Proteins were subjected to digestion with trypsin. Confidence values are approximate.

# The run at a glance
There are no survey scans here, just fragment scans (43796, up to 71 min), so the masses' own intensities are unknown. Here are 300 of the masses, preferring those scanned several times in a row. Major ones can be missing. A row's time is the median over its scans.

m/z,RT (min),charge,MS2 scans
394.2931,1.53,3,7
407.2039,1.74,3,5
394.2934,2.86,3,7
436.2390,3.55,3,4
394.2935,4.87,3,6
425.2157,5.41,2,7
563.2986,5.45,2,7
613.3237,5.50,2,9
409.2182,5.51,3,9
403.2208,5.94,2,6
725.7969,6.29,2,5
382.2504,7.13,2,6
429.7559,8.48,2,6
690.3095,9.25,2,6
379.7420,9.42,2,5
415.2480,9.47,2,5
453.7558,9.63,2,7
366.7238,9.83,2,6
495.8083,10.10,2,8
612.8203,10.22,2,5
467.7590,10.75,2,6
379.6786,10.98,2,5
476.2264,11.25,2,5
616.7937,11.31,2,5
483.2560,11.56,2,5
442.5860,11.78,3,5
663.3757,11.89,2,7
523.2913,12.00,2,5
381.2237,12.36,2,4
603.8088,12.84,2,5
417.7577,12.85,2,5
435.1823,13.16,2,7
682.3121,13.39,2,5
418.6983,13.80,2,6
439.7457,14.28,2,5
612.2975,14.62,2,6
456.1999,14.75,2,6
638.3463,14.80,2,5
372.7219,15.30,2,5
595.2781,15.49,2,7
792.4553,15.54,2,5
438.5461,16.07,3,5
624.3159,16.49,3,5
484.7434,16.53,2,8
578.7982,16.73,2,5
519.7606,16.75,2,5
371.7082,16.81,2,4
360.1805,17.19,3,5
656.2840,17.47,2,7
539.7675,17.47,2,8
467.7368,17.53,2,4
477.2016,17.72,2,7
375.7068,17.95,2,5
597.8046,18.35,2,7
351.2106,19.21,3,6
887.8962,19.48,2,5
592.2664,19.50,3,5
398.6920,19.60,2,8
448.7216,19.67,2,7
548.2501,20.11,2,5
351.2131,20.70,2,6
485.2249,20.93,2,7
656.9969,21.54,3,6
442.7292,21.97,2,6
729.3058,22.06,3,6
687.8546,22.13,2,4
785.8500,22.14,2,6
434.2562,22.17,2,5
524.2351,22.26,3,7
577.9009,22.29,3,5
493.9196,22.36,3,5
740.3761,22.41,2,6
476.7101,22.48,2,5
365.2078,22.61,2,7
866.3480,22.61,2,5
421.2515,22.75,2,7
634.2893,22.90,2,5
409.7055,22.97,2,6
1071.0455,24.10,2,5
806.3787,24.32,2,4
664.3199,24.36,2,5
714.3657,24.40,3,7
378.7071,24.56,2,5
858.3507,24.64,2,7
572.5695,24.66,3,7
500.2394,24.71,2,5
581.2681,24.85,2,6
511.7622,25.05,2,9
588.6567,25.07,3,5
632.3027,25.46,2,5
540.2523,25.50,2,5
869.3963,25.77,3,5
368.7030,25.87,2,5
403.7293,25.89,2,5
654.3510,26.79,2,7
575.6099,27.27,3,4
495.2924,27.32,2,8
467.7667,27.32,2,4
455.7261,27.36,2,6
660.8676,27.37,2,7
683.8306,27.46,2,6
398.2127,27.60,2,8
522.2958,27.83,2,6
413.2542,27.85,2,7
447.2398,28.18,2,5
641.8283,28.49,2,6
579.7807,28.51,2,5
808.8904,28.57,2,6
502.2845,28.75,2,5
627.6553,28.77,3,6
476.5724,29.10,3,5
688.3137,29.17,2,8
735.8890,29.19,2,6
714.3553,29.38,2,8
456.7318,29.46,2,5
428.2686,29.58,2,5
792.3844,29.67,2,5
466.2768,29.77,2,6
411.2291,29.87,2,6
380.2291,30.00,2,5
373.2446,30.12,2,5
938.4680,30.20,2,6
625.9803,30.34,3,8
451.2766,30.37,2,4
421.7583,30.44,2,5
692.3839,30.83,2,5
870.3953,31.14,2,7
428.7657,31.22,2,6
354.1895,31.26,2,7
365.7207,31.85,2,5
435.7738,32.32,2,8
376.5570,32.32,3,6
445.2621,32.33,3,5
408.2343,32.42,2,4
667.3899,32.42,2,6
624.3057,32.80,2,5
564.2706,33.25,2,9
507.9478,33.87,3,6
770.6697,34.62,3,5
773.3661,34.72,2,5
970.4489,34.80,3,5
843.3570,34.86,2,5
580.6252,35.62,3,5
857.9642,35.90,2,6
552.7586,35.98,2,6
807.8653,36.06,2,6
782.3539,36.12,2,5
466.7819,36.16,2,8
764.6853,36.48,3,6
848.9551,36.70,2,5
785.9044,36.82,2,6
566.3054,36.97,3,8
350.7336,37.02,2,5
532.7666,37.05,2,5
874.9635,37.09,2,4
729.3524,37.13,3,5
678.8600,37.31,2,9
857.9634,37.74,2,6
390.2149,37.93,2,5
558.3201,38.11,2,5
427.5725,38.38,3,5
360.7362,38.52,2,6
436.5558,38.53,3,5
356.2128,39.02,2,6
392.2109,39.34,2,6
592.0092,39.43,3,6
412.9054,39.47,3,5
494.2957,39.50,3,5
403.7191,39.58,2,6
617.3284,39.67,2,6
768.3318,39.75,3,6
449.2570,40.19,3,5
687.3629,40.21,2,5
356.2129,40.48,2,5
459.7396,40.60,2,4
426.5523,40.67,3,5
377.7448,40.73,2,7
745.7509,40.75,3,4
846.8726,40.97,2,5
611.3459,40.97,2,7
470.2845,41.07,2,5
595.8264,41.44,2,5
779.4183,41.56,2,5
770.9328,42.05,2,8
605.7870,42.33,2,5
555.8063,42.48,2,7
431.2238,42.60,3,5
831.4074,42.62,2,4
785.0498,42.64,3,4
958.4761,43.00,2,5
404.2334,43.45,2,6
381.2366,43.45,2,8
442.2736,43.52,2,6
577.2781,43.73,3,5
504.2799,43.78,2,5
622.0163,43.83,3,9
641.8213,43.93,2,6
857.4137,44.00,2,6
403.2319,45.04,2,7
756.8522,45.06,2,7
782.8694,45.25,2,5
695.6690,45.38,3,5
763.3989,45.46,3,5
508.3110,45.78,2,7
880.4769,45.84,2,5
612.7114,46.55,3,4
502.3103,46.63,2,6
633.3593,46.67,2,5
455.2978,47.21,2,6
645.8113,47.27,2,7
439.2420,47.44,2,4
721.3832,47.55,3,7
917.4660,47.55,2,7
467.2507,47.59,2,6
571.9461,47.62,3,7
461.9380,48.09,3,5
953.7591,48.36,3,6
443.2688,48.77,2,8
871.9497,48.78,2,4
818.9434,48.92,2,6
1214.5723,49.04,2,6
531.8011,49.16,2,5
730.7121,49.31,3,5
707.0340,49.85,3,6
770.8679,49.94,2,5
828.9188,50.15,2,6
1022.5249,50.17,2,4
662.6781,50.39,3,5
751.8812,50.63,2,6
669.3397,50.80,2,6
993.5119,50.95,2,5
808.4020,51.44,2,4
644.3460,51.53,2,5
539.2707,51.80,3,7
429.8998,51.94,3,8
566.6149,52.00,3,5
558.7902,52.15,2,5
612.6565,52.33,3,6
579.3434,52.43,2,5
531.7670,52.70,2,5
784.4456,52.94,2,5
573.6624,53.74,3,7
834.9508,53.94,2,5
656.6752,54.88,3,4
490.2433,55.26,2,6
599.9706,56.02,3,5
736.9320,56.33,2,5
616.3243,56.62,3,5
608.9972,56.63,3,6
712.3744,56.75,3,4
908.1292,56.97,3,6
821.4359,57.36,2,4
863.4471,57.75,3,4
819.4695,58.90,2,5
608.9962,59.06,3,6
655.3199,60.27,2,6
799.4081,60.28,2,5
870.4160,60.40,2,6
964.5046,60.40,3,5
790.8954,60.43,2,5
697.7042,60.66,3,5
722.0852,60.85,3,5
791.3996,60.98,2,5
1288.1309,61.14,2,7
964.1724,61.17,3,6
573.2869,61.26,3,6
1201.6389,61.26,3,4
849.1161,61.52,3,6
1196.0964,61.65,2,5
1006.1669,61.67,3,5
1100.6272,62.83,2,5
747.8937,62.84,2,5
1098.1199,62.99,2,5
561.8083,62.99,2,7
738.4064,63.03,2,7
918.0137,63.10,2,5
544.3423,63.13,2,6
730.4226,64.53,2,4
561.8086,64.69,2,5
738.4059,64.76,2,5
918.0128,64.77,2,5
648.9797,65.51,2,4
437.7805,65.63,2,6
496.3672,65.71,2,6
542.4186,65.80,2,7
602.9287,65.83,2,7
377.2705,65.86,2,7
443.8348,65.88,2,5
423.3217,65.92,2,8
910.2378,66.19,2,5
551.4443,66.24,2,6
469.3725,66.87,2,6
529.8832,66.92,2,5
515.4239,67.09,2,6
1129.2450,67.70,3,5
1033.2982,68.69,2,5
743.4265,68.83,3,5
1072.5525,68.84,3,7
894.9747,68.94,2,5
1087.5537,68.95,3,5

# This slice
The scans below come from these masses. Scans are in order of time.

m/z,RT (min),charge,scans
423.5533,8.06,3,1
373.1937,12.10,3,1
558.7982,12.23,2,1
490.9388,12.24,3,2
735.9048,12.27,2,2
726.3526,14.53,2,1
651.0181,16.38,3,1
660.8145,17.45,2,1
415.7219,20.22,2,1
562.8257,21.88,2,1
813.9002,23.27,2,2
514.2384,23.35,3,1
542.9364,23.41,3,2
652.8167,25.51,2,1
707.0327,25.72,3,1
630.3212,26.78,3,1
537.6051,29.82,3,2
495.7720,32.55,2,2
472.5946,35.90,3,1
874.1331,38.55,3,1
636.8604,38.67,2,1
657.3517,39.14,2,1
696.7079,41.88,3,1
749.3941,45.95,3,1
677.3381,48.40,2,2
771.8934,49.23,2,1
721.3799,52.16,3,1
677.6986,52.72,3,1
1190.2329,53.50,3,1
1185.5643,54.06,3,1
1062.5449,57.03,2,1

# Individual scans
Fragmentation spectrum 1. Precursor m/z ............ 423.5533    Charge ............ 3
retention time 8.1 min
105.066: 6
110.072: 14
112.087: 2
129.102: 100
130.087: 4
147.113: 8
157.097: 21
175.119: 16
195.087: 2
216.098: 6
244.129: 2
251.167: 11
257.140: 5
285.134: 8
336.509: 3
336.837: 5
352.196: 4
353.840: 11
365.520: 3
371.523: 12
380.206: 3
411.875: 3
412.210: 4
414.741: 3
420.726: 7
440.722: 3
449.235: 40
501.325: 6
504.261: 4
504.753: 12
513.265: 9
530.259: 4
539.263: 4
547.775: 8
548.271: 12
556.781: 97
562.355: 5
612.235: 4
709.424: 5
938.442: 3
Matched peaks:
immonium H 110.072
immonium R-NH3 112.087
a2 129.102
b2 157.097
y1 175.119
int. GH 195.087
int. SQ 216.098
b3 244.129
y4 2+ 251.167
y6 2+ 352.196
y10 3+ 371.523
y7-NH3 2+ 412.210
y7 2+ 420.726
y8-NH3 2+ 440.722
y8 2+ 449.235
y4 501.325
y9-H2O 2+ 504.261
y9-NH3 2+ 504.753
y9 2+ 513.265
b11-NH3 2+ 539.263
b11 2+ 547.775
y10-NH3 2+ 548.271
y10 2+ 556.781
First choice: GVSQGHSDAVRR
Probability correct: 99%

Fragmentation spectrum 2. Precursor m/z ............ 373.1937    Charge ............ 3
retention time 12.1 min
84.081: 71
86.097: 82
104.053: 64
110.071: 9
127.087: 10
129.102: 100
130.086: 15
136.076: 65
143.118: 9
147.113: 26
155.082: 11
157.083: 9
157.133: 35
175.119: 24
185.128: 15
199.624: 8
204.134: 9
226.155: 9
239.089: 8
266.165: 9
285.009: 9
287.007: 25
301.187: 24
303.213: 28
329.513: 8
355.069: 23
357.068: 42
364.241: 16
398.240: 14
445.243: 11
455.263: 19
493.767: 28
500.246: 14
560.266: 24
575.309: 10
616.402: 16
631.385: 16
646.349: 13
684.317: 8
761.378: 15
Matched peaks:
immonium K-NH3 84.081
y1-H2O 129.102
y1-NH3 130.086
immonium Y 136.076
y1 147.113
y4 2+ 199.624
y2 204.134
y3 301.187
y4 398.240
y5 455.263
b4 500.246
First choice: KQNEYGPPGK
Probability correct: 99%

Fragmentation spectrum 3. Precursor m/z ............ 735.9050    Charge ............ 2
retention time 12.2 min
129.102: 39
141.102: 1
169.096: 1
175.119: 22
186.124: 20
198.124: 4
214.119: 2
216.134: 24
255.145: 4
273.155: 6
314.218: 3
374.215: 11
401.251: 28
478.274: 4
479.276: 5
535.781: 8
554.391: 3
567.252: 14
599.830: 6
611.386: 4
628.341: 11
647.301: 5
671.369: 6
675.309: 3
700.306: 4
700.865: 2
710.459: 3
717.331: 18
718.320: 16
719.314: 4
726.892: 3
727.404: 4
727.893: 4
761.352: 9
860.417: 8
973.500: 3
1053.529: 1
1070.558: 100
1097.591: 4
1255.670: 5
Matched peaks:
y1 175.119
int. KG 186.124
b2-H2O 198.124
int. VN 214.119
b2 216.134
b3-H2O 255.145
b3 273.155
int. KGK 314.218
y4 374.215
b4 401.251
y11 2+ 535.781
y12 2+ 599.830
b6 611.386
y13 2+ 628.341
y7 647.301
b7 710.459
prec-H2O 2+ 726.892
y8 761.352
y9 860.417
y10 973.500
y11-NH3 1053.529
y11 1070.558
b11 1097.591
y13 1255.670
First choice: SKGKPIVNSADAAGR
Probability correct: 99%

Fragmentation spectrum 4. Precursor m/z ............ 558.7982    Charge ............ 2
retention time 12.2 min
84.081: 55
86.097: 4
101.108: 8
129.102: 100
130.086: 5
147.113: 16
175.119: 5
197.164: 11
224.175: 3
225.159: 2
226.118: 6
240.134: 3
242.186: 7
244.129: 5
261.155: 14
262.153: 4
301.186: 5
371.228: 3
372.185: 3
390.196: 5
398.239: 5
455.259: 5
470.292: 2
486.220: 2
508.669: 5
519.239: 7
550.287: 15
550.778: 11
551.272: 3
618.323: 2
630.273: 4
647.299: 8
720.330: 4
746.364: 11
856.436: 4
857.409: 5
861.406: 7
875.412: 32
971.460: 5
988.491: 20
Matched peaks:
immonium K-NH3 84.081
immonium L/I 86.097
a1 101.108
y1-H2O 129.102
y1-NH3 130.086
y1 147.113
b2-H2O 224.175
b2-NH3 225.159
b2 242.186
y2-NH3 244.129
y2 261.155
b3 371.228
y3-H2O 372.185
y3 390.196
b4 470.292
int. EVQE 486.220
y4 519.239
prec-NH3 2+ 550.287
y5-NH3 630.273
y5 647.299
y6 746.364
b7 856.436
y7-H2O 857.409
y7 875.412
y8-NH3 971.460
y8 988.491
First choice: KIEVQEENK
Probability correct: 99%
Further peaks fit a co-eluting peptide: KQNEYGPPGK, charge 2, m/z 559.29; its peaks: y3 301.186, y4 398.239, y5 455.259, y6 618.323, b6 720.330, y8 861.406

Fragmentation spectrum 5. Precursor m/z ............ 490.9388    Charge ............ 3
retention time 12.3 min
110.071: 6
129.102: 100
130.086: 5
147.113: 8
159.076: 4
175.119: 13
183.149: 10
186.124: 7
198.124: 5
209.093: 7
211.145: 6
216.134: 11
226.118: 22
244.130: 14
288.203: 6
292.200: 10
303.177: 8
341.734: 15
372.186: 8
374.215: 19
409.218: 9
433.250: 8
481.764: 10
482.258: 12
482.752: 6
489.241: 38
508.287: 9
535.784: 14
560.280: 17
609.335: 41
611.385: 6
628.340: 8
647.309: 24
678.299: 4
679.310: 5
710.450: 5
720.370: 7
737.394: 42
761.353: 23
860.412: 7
The same neutral mass as scan 3, at another charge and at about the same time. Recurring here: that scan's b7, y1, y4, y7, y8, y9, y11 2+ and y13 2+.
Matched peaks:
y1 175.119
b2-H2O 198.124
b2 216.134
y3 303.177
int. VNSA 372.186
y4 374.215
y5 489.241
y11 2+ 535.784
y6 560.280
b6 611.385
y13 2+ 628.340
y7 647.309
b7 710.450
y8 761.353
y9 860.412
First choice: SKGKPIVNSADAAGR
Probability correct: 99%

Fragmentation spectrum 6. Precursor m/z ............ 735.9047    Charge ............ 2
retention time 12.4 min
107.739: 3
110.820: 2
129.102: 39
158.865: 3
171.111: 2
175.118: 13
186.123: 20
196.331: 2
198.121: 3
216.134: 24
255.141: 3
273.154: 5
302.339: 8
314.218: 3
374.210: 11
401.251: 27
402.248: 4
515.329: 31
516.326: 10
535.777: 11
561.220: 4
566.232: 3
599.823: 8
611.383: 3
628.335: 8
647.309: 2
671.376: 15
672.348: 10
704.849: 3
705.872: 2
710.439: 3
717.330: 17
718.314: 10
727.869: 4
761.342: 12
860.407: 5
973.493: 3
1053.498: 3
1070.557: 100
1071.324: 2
Same neutral mass as scan 5, in a different charge state and at about the same time. Recurring here: that scan's b7, y1, y4, y7, y8, y9, y11 2+ and y13 2+.
Matched peaks:
y1 175.118
int. KG 186.123
b2-H2O 198.121
b2 216.134
b3-H2O 255.141
b3 273.154
int. KGK 314.218
y4 374.210
b4 401.251
y11 2+ 535.777
y12 2+ 599.823
b6 611.383
y13 2+ 628.335
y7 647.309
b7 710.439
y8 761.342
y9 860.407
y10 973.493
y11 1070.557
First choice: SKGKPIVNSADAAGR
Probability correct: 99%

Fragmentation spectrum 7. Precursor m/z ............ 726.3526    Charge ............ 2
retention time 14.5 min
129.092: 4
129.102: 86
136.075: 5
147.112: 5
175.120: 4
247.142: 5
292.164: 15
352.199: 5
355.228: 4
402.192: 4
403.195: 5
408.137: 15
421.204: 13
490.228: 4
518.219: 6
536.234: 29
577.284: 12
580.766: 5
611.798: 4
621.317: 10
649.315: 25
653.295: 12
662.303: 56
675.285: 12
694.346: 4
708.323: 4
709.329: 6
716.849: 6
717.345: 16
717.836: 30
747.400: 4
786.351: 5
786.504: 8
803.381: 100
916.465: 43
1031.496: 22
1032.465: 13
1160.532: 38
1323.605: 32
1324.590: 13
Matched peaks:
y1-H2O 129.102
immonium Y 136.075
y1 147.112
b2 292.164
y6 2+ 402.192
b3-H2O 403.195
int. YED 408.137
b3 421.204
b4-H2O 518.219
b4 536.234
y4 577.284
y9 2+ 580.766
b5 649.315
b10 2+ 653.295
y10 2+ 662.303
prec-H2O 2+ 717.345
prec-NH3 2+ 717.836
y6-NH3 786.351
y6 803.381
y7 916.465
y8 1031.496
y9 1160.532
y10 1323.605
First choice: KYEDLPENC[Carbamidomethyl]RK
Probability correct: 99%

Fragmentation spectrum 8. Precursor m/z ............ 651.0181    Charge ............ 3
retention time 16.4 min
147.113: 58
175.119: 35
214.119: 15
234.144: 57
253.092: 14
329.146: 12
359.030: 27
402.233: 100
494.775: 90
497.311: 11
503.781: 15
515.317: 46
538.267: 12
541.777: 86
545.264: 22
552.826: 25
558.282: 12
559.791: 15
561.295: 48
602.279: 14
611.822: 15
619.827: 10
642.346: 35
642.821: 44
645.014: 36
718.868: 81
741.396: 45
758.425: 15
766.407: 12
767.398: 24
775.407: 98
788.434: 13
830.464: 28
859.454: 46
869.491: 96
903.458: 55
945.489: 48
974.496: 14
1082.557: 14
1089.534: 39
Matched peaks:
y1 147.113
y2 234.144
int. HD 253.092
y4 402.233
b9-H2O 2+ 494.775
y5-H2O 497.311
b9 2+ 503.781
y5 515.317
y10 2+ 541.777
b10 2+ 561.295
b11 2+ 611.822
prec-H2O 3+ 645.014
b13 2+ 718.868
b7 741.396
b14-H2O 2+ 766.407
b14 2+ 775.407
y8 830.464
b16 2+ 859.454
b8 869.491
y9 945.489
y10 1082.557
First choice: IRNANTAKHDTVDIPASK
Probability correct: 99%

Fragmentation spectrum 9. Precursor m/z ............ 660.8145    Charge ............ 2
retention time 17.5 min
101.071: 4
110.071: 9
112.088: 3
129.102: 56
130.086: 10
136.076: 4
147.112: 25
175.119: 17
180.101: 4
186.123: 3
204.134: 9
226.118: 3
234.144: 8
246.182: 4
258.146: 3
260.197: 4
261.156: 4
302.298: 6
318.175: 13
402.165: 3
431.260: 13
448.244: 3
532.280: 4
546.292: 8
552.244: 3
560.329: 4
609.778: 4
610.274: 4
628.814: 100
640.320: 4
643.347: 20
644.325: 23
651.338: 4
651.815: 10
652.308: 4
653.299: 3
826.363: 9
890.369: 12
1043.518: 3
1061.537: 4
Matched peaks:
immonium R-NH3 112.088
y1-H2O 129.102
y1-NH3 130.086
y1 147.112
y2-H2O 186.123
y2 204.134
y3 261.156
y4 318.175
y5 431.260
y6 546.292
prec-CH4SO 2+ 628.814
prec-H2O 2+ 651.815
prec-NH3 2+ 652.308
b8 890.369
First choice: GRIEGM[Oxidation]DDIGGGK
Probability correct: 50%
Runners-up: GRIEGM[Oxidation]DDLGGGK 50%
Mass alone cannot separate the I and L versions.

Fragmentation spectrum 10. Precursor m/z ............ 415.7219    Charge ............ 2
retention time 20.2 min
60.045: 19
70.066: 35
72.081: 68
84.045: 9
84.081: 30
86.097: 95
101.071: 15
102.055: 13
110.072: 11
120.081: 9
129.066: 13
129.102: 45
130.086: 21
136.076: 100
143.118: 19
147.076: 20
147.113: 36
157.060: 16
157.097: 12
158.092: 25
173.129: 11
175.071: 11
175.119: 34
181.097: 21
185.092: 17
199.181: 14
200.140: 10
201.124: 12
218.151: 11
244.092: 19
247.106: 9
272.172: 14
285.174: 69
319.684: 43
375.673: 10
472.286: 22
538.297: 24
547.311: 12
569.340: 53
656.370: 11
Matched peaks:
a1 60.045
immonium P 70.066
immonium L/I 86.097
a2 147.076
b2-H2O 157.060
int. SP-CO 157.097
y1-NH3 158.092
int. SL-CO 173.129
b2 175.071
y1 175.119
int. SP 185.092
int. SL 201.124
b3-H2O 244.092
y2 272.172
y5 2+ 285.174
y6-H2O 2+ 319.684
y4 472.286
y5 569.340
y6 656.370
First choice: SSSPSLPR
Probability correct: 99%

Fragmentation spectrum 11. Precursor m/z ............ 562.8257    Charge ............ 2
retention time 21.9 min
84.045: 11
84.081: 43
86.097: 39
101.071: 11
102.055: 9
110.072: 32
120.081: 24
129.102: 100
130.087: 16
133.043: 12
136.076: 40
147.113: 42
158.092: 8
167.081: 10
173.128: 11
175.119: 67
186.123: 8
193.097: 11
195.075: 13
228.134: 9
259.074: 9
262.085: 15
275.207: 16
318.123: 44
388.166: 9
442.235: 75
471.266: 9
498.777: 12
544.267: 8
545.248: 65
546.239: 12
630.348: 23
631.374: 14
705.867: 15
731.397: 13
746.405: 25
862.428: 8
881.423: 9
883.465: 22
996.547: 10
Matched peaks:
immonium E-H2O 84.045
immonium K-NH3 84.081
immonium L/I 86.097
immonium E 102.055
immonium H 110.072
y1-NH3 158.092
y1 175.119
y7 2+ 442.235
y8 2+ 498.777
y5 631.374
y6 746.405
y7 883.465
y8 996.547
First choice: KLHDLELTR
Probability correct: 98%

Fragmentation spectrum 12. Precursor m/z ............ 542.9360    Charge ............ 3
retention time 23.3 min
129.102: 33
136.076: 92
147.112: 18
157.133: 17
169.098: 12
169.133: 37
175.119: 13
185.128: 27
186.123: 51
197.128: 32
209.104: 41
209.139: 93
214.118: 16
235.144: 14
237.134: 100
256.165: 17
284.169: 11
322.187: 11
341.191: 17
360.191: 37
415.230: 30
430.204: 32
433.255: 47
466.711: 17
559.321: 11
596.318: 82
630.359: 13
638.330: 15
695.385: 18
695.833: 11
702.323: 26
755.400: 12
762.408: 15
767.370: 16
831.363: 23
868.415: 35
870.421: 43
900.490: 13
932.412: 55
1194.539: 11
Matched peaks:
y1-H2O 129.102
immonium Y 136.076
y1 147.112
int. VP-CO 169.133
int. VP 197.128
a2 209.139
b2 237.134
y2 284.169
y3 341.191
int. PVY 360.191
b4 433.255
y8 2+ 466.711
b5 596.318
b6 695.385
y12 2+ 695.833
y6 702.323
y7-CH4SO 767.370
y7 831.363
y8-CH4SO 868.415
y8 932.412
y10 1194.539
First choice: HVPVYVTEDM[Oxidation]VGHK
Probability correct: 99%

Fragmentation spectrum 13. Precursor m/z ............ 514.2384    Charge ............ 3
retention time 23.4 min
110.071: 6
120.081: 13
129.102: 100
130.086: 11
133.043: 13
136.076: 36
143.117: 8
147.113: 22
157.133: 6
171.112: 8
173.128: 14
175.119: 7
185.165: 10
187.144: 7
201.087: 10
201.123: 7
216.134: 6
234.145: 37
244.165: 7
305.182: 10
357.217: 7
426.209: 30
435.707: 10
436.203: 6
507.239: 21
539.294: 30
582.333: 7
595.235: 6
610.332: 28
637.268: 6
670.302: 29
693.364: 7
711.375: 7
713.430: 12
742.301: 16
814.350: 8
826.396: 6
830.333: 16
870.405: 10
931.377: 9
Matched peaks:
y1-H2O 129.102
y1-NH3 130.086
immonium C(cam) 133.043
immonium Y 136.076
y1 147.113
y2-H2O 216.134
y2 234.145
y3 305.182
b4 426.209
b8 2+ 436.203
y5 507.239
b5 539.294
a6 582.333
b6 610.332
y6 670.302
b7-H2O 693.364
b7 711.375
y7 830.333
y8 931.377
First choice: RPGDIATC[Carbamidomethyl]YSDASK
Probability correct: 99%

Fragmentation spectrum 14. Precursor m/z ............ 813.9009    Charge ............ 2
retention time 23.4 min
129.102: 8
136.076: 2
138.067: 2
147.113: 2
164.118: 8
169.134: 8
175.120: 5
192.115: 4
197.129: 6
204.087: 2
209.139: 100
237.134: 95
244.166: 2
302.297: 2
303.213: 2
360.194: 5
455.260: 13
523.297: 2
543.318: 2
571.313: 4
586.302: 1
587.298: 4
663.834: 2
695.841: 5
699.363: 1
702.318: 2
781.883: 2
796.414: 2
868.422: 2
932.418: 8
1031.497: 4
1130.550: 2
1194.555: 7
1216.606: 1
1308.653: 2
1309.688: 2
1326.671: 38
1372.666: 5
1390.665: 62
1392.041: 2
The same neutral mass as scan 12, at another charge and at about the same time. The peaks in common include scan 12's b2, y1, y6, y8, y10 and y12 2+.
Matched peaks:
y1-H2O 129.102
immonium Y 136.076
y1 147.113
int. VP-CO 169.134
int. VP 197.129
a2 209.139
b2 237.134
int. PVY 360.194
y5-CH4SO 523.297
y5 587.298
y12 2+ 695.841
y6 702.318
y8-CH4SO 868.422
y8 932.418
y9 1031.497
y10-CH4SO 1130.550
y10 1194.555
y12-CH4SO 1326.671
y12-H2O 1372.666
y12 1390.665
First choice: HVPVYVTEDM[Oxidation]VGHK
Probability correct: 99%

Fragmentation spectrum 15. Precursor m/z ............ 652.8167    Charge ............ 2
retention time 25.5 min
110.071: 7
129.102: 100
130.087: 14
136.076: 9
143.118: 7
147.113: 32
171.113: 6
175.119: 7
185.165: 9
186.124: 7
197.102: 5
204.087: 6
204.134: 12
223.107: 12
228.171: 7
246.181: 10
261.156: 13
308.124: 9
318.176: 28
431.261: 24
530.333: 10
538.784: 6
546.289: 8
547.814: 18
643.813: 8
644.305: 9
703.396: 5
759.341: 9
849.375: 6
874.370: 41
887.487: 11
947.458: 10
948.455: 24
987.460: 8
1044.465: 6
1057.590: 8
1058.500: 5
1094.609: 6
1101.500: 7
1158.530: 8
Matched peaks:
y1-H2O 129.102
y1-NH3 130.087
int. IG-CO 143.118
y1 147.113
int. IG 171.113
y2-H2O 186.124
b2-NH3 197.102
y2 204.134
y3 261.156
y4 318.176
y5 431.261
y6 546.289
prec-H2O 2+ 643.813
prec-NH3 2+ 644.305
b7 759.341
y9 849.375
b8 874.370
b9 987.460
b10 1044.465
b11 1101.500
b12 1158.530
First choice: GRIEGMDDIGGGK
Probability correct: 50%
Runners-up: GRIEGMDDLGGGK 50%
Mass alone cannot separate the I and L versions.

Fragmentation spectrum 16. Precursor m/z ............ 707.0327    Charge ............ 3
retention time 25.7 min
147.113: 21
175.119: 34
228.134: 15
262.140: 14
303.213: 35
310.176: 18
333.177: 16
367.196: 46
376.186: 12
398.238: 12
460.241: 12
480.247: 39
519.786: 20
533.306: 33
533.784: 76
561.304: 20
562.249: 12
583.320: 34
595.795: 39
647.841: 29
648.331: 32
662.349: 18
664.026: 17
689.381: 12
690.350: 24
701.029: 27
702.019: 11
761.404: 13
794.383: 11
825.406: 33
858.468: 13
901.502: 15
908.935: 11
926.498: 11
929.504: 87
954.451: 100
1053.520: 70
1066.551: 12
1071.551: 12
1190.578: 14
Matched peaks:
y1 175.119
y2 303.213
y4 533.306
b10 2+ 533.784
b11 2+ 583.320
y9 2+ 595.795
b12 2+ 647.841
y5 662.349
prec-H2O 3+ 701.029
y6 825.406
b8 858.468
b16 2+ 908.935
b9 929.504
y7 954.451
y8 1053.520
y9 1190.578
First choice: ERGITISTAHVEYETEKR
Probability correct: 99%

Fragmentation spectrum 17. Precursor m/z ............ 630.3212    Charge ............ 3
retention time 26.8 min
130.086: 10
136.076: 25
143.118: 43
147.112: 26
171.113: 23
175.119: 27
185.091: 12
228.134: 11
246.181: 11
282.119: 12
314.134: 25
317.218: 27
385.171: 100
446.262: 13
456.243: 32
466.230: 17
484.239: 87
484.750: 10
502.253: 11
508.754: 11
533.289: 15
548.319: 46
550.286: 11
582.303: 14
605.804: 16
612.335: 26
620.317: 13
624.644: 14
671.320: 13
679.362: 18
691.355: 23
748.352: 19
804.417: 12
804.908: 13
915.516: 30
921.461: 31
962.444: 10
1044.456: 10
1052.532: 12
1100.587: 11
Matched peaks:
immonium Y 136.076
y1 175.119
b3 282.119
b9 2+ 484.750
y4 548.319
y15 3+ 582.303
b12 2+ 605.804
prec-NH3 3+ 624.644
b13 2+ 671.320
y5 679.362
y14 2+ 804.417
y8 921.461
First choice: SGHKKPGFEGGQMPLYR
Probability correct: 90%
Further peaks fit a co-eluting peptide: HVSPAGAAVGQPLSDVEKK, charge 3, m/z 630.68; its peaks: y1 147.112, b7 620.317, b8 691.355, y8 915.516, y10 1100.587

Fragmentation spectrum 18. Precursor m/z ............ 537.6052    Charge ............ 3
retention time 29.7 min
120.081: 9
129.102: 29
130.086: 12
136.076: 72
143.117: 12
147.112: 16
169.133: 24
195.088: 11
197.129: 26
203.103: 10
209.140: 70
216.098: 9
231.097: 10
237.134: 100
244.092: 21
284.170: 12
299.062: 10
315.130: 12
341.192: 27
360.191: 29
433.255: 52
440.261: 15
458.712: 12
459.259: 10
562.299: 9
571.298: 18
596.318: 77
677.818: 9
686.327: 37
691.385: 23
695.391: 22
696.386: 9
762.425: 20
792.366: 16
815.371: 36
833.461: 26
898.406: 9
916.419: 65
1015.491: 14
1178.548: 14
Against scan 12, this peptide measures about 15.99 Da lighter. Shared peaks include that scan's b2, b4, b5, b6, y1, y2 and y3. Moved by the same mass, divided by the ion's charge: scan 12's y6 to 686.327, y7 to 815.371, y8 to 916.419, y8 2+ to 458.712, y10 to 1178.548.
Matched peaks:
y1-H2O 129.102
y1-NH3 130.086
immonium Y 136.076
y1 147.112
int. VP-CO 169.133
int. GH 195.088
int. VP 197.129
int. TE-CO 203.103
a2 209.140
int. TE 231.097
b2 237.134
y2 284.170
y3 341.192
int. PVY 360.191
b4 433.255
y4 440.261
y8 2+ 458.712
int. VPVY 459.259
y5 571.298
b5 596.318
y6 686.327
b6 695.391
y7 815.371
y8-H2O 898.406
y8 916.419
y9 1015.491
y10 1178.548
First choice: HVPVYVTEDMVGHK
Probability correct: 99%

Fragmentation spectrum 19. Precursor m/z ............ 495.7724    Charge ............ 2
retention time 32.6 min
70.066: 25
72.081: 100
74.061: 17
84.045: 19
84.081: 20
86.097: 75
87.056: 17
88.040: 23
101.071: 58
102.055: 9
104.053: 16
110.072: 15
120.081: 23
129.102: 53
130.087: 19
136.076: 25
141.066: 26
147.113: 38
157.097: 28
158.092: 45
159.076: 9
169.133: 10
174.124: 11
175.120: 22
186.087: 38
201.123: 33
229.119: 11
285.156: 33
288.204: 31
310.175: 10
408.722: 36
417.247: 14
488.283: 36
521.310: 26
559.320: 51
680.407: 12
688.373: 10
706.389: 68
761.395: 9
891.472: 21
Matched peaks:
immonium V 72.081
immonium E-H2O 84.045
immonium L/I 86.097
immonium Q 101.071
immonium E 102.055
immonium F 120.081
a2 129.102
b2 157.097
y1-NH3 158.092
y1 175.120
int. GQ 186.087
b3 285.156
y2 288.204
y7-H2O 2+ 408.722
y3 417.247
y4 488.283
y5 559.320
y6-H2O 688.373
y6 706.389
y8 891.472
First choice: VGQFAAEIR
Probability correct: 99%

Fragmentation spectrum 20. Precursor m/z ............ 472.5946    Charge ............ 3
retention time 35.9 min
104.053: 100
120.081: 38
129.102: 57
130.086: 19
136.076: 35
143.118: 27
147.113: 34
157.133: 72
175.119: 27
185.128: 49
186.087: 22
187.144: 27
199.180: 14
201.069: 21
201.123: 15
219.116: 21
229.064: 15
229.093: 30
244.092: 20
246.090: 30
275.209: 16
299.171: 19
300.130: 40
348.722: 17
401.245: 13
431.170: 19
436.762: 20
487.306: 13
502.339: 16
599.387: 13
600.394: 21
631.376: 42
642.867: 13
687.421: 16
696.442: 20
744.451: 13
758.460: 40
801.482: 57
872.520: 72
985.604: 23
Matched peaks:
immonium M 104.053
y1-H2O 129.102
y1-NH3 130.086
y1 147.113
int. AL-CO 157.133
int. AL 185.128
int. NA 186.087
b2-NH3 229.064
int. NN 229.093
int. EN 244.092
b2 246.090
y2 275.209
int. NAL 299.171
int. NNA 300.130
y7 2+ 401.245
b4 431.170
y8 2+ 436.762
y4 502.339
y5 631.376
y12 2+ 642.867
y7 801.482
y8 872.520
y9 985.604
First choice: MNNALAGIENLKK
Probability correct: 99%

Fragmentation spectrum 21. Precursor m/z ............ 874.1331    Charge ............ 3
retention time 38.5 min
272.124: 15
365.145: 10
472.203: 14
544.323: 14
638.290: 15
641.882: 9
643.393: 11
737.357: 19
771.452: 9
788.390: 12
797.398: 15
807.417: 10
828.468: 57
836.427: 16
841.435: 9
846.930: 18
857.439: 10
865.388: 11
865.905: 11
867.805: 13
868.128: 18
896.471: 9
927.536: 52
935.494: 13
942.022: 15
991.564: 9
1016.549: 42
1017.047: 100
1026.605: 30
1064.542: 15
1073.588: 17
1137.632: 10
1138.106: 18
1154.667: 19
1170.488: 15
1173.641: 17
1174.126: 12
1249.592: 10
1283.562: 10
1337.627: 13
Matched peaks:
y5 544.323
b6 638.290
y12 2+ 641.882
y6 643.393
b7 737.357
y7 771.452
b15-H2O 2+ 788.390
b15 2+ 797.398
y8 828.468
b8 836.427
b16 2+ 846.930
prec-H2O 3+ 867.805
prec-NH3 3+ 868.128
b17 2+ 896.471
y9 927.536
b9 935.494
y18 2+ 942.022
y19 2+ 991.564
y10 1026.605
b10 1064.542
y11-NH3 1137.632
y11 1154.667
b13 1337.627
First choice: VTDANHVVVEGTDKQVVGQVAANIR selected as M+1
Probability correct: 99%

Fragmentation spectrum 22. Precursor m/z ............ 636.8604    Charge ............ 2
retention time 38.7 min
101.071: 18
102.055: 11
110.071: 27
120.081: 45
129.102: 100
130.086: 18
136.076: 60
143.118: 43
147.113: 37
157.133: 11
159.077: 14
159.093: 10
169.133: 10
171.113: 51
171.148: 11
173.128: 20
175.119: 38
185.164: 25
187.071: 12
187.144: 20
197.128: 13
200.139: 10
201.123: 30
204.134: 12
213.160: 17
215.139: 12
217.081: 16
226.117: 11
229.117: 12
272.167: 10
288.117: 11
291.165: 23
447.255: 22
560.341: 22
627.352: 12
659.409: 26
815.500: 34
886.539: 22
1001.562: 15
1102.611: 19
Matched peaks:
y1-H2O 129.102
y1-NH3 130.086
a2 143.118
y1 147.113
b2 171.113
y2 204.134
int. ATD 288.117
y3 291.165
y5 447.255
y6 560.341
y7 659.409
y9 815.500
y10 886.539
y11 1001.562
y12 1102.611
First choice: VATDAGVVLGVSGK
Probability correct: 99%

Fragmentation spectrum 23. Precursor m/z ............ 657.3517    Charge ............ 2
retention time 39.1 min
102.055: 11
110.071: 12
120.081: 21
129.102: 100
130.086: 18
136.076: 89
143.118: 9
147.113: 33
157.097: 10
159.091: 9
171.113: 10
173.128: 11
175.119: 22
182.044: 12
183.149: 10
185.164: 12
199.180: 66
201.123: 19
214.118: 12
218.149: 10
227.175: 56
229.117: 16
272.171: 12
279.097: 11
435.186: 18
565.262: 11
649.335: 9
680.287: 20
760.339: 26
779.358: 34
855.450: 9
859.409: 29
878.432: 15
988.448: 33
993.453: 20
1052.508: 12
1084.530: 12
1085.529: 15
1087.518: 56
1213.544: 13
Matched peaks:
immonium E 102.055
y1 175.119
a2 199.180
b2 227.175
y2 272.171
y6 760.339
y7 859.409
y8 988.448
y9 1087.518
First choice: IIVEVNENMPR
Probability correct: 90%

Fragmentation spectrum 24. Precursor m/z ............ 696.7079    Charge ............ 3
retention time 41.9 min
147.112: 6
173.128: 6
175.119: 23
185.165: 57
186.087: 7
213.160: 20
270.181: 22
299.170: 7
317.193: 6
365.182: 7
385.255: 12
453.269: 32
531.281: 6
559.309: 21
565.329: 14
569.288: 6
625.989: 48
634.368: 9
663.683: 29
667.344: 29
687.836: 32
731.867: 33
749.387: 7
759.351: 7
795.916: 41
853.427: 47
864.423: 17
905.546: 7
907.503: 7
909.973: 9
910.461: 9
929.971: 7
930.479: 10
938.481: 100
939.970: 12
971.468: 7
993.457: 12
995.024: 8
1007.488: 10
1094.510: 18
Matched peaks:
y1 175.119
a2 185.165
int. NA 186.087
b2 213.160
b3 270.181
int. NAI 299.170
y7 2+ 453.269
y9 2+ 559.309
y16 3+ 625.989
y17 3+ 663.683
y11 2+ 667.344
y12 2+ 731.867
y13 2+ 795.916
y14 2+ 853.427
y15 2+ 909.973
y16-NH3 2+ 929.971
y16-NH3 2+ isotope 930.479
y16 2+ 938.481
y17 2+ 995.024
First choice: VIGLDKESEPDIYNAIRR
Probability correct: 99%

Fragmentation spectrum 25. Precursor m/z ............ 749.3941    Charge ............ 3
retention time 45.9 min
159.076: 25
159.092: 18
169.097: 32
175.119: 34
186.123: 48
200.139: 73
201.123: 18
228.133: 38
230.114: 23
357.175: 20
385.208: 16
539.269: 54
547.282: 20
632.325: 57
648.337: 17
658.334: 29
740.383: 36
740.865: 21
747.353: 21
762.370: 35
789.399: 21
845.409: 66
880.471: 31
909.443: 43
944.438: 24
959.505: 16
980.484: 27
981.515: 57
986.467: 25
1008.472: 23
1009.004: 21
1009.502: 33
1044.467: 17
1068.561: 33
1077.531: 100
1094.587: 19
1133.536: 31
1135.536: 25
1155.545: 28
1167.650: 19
Matched peaks:
int. TG 159.076
int. PA 169.097
y1 175.119
a2 200.139
int. TV 201.123
b2 228.133
b3 357.175
int. IEAA 385.208
y10 2+ 539.269
y5 547.282
y6 648.337
b7 740.383
y7 762.370
y8 909.443
y9 980.484
y19 2+ 1009.004
y19 2+ isotope 1009.502
b10 1068.561
y10 1077.531
b11 1167.650
First choice: NIEAAQLKAEVPAFNTGDTVR selected as M+2
Probability correct: 99%

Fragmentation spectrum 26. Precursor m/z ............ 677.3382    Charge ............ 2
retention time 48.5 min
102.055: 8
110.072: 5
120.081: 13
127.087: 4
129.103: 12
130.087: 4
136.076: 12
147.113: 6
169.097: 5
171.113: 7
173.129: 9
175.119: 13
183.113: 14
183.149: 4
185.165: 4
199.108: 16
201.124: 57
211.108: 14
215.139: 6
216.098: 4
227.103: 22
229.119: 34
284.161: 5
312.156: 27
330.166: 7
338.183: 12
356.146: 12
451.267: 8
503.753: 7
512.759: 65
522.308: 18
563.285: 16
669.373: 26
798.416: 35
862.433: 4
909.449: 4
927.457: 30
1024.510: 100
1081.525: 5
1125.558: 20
Matched peaks:
a1 102.055
immonium F 120.081
immonium Y 136.076
int. TP-CO 171.113
y1 175.119
int. TP 199.108
a2 201.124
b2-H2O 211.108
int. PE 227.103
b2 229.119
b3-H2O 312.156
b3 330.166
y2 338.183
int. PEE 356.146
y3 451.267
y8-H2O 2+ 503.753
y8 2+ 512.759
y4 522.308
y9 2+ 563.285
y5 669.373
y6 798.416
y7-H2O 909.449
y7 927.457
y8 1024.510
y9 1125.558
First choice: EVTPEEFAIYR
Probability correct: 99%

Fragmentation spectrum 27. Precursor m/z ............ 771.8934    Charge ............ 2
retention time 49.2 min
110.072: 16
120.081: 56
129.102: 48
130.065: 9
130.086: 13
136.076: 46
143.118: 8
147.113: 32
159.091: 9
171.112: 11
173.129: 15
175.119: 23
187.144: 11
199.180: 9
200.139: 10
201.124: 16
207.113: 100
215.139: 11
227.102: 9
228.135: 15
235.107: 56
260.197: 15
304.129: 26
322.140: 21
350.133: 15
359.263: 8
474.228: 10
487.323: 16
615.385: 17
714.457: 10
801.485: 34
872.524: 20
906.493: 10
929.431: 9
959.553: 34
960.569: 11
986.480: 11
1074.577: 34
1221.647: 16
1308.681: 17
Matched peaks:
immonium F 120.081
y1-H2O 129.102
y1-NH3 130.086
int. AV-CO 143.118
y1 147.113
int. AV 171.112
int. VQ-CO 200.139
a2 207.113
int. VQ 228.135
b2 235.107
y2 260.197
b3-H2O 304.129
b3 322.140
int. SFD 350.133
y3 359.263
y5 487.323
y6 615.385
y7 714.457
y8 801.485
y9 872.524
y10 959.553
y11 1074.577
y12 1221.647
y13 1308.681
First choice: SFSFDSASVQGAVIK
Probability correct: 99%

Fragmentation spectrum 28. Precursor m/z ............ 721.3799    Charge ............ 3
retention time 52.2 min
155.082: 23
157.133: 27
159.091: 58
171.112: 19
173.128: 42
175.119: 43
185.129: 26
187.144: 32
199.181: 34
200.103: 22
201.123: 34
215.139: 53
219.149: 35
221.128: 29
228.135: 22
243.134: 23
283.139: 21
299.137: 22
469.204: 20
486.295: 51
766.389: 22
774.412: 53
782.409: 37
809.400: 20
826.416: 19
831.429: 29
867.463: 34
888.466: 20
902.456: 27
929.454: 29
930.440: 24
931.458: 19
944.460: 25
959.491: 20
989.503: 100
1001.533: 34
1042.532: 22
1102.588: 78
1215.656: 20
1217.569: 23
Matched peaks:
int. LA-CO 157.133
int. GL 171.112
int. LS-CO 173.128
y1 175.119
int. LA 185.129
b2 200.103
int. LS 201.123
b3-H2O 283.139
b5-NH3 469.204
b8-H2O 766.389
y7 774.412
y14 2+ 782.409
y16 2+ 867.463
b9-H2O 929.454
b9-NH3 930.440
y9 989.503
b10-H2O 1042.532
y10 1102.588
First choice: QATQGLANYILSQGEDAVKR
Probability correct: 90%

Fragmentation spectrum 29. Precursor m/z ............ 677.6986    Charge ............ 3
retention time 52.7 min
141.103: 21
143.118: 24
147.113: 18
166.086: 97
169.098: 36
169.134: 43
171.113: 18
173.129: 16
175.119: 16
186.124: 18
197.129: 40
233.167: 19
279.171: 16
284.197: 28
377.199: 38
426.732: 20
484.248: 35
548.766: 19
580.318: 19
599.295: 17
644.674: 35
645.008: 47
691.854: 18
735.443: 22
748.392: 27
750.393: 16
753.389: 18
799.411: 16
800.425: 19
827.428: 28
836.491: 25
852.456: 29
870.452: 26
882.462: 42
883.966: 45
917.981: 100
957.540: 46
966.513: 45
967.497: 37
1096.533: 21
Matched peaks:
y1 166.086
a2 169.134
b2 197.129
y2 279.171
b8 2+ 426.732
y18 3+ 644.674
y18 3+ isotope 645.008
y7 735.443
y8 836.491
b8 852.456
y16 2+ 882.462
y17 2+ 917.981
y18 2+ 966.513
First choice: VPAAERIDVDETGKITGLF
Probability correct: 90%

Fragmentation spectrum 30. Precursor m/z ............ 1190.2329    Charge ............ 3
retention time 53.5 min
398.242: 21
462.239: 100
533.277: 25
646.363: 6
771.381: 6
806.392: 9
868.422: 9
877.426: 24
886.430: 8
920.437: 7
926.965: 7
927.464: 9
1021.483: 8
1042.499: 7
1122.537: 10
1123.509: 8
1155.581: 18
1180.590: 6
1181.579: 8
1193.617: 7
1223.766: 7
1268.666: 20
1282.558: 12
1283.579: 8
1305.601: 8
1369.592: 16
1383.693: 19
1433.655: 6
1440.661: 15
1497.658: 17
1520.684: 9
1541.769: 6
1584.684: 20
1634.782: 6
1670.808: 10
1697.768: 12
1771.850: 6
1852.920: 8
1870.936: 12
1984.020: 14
Matched peaks:
y4-CH4SO 398.242
y4 462.239
y5 533.277
y6 646.363
b14 2+ 771.381
y7 806.392
b16-H2O 2+ 877.426
b16 2+ 886.430
y8 920.437
b17-H2O 2+ 926.965
b8 927.464
y9 1021.483
b9 1042.499
y10 1122.537
b10 1155.581
b11 1268.666
y11 1282.558
y12-CH4SO 1305.601
y12 1369.592
b12 1383.693
y14-CH4SO 1433.655
y14 1497.658
y15-CH4SO 1520.684
b14 1541.769
y15 1584.684
b15 1670.808
y16 1697.768
b16 1771.850
b17-H2O 1852.920
b17 1870.936
b18 1984.020
First choice: TIVFNTNHDILDGTETVISGASC[Carbamidomethyl]TTNC[Carbamidomethyl]LAPM[Oxidation]AK selected as M+1
Probability correct: 90%
Runners-up: TIVFNTNHDILDGTETVISGASC[Carbamidomethyl]TTNC[Carbamidomethyl]LAP[Oxidation]MAK selected as M+1 10%
The peaks do not settle the modification site.

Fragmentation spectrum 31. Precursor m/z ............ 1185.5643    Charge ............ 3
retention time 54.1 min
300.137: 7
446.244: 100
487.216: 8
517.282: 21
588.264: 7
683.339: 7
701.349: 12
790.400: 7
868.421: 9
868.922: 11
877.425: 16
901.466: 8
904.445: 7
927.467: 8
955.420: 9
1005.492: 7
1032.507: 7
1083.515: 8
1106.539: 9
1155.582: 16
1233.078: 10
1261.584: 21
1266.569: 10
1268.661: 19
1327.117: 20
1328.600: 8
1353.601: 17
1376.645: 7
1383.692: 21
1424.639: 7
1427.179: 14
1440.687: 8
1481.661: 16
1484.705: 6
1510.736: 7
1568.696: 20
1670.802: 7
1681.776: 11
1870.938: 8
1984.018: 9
Matched peaks:
int. APM 300.137
y4 446.244
y5 517.282
b12-H2O 2+ 683.339
b7 790.400
b16-H2O 2+ 877.425
y8 904.445
b8 927.467
y9 1005.492
y10 1106.539
b10 1155.582
y11 1266.569
b11 1268.661
y12 1353.601
b12 1383.692
y13 1424.639
y14 1481.661
y15 1568.696
b15 1670.802
y16 1681.776
b17 1870.938
b18 1984.018
First choice: TIVFNTNHDILDGTETVISGASC[Carbamidomethyl]TTNC[Carbamidomethyl]LAPMAK selected as M+3
Probability correct: 99%

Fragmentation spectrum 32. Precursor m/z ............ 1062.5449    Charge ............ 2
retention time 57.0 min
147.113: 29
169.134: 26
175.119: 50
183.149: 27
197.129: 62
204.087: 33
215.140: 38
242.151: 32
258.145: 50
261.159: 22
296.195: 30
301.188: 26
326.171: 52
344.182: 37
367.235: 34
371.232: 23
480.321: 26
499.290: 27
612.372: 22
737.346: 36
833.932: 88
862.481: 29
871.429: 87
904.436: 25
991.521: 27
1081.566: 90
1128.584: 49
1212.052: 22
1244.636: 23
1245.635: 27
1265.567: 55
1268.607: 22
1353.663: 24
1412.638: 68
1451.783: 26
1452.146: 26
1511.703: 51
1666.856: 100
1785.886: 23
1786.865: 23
Matched peaks:
y1 147.113
b3 258.145
b4 371.232
b5 499.290
b6 612.372
y7 737.346
y12 1265.567
y13 1412.638
y14 1511.703
First choice: SGILQIVFGEENVGAEGFEK selected as M+1
Probability correct: 90%

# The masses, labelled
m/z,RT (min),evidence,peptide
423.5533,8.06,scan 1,GVSQGHSDAVRR
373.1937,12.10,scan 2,KQNEYGPPGK
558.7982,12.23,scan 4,KIEVQEENK
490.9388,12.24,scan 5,SKGKPIVNSADAAGR
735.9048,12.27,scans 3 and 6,SKGKPIVNSADAAGR
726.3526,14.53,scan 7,KYEDLPENC[Carbamidomethyl]RK
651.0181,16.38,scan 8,IRNANTAKHDTVDIPASK
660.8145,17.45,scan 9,GRIEGM[Oxidation]DDIGGGK (I or L uncertain)
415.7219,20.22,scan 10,SSSPSLPR
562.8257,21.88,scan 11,KLHDLELTR
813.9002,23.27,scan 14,HVPVYVTEDM[Oxidation]VGHK
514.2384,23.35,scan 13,RPGDIATC[Carbamidomethyl]YSDASK
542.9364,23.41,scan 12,HVPVYVTEDM[Oxidation]VGHK
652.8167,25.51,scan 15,GRIEGMDDIGGGK (I or L uncertain)
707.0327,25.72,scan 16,ERGITISTAHVEYETEKR
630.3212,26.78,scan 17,SGHKKPGFEGGQMPLYR
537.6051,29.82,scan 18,HVPVYVTEDMVGHK
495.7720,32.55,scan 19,VGQFAAEIR
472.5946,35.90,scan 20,MNNALAGIENLKK
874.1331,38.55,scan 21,VTDANHVVVEGTDKQVVGQVAANIR selected as M+1
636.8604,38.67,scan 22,VATDAGVVLGVSGK
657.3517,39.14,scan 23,IIVEVNENMPR
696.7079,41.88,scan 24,VIGLDKESEPDIYNAIRR
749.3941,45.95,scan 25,NIEAAQLKAEVPAFNTGDTVR selected as M+2
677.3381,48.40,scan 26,EVTPEEFAIYR
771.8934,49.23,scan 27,SFSFDSASVQGAVIK
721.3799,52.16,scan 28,QATQGLANYILSQGEDAVKR
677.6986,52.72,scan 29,VPAAERIDVDETGKITGLF
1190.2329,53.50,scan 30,TIVFNTNHDILDGTETVISGASC[Carbamidomethyl]TTNC[Carbamidomethyl]LAPM[Oxidation]AK selected as M+1 (site uncertain)
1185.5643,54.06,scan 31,TIVFNTNHDILDGTETVISGASC[Carbamidomethyl]TTNC[Carbamidomethyl]LAPMAK selected as M+3
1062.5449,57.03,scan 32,SGILQIVFGEENVGAEGFEK selected as M+1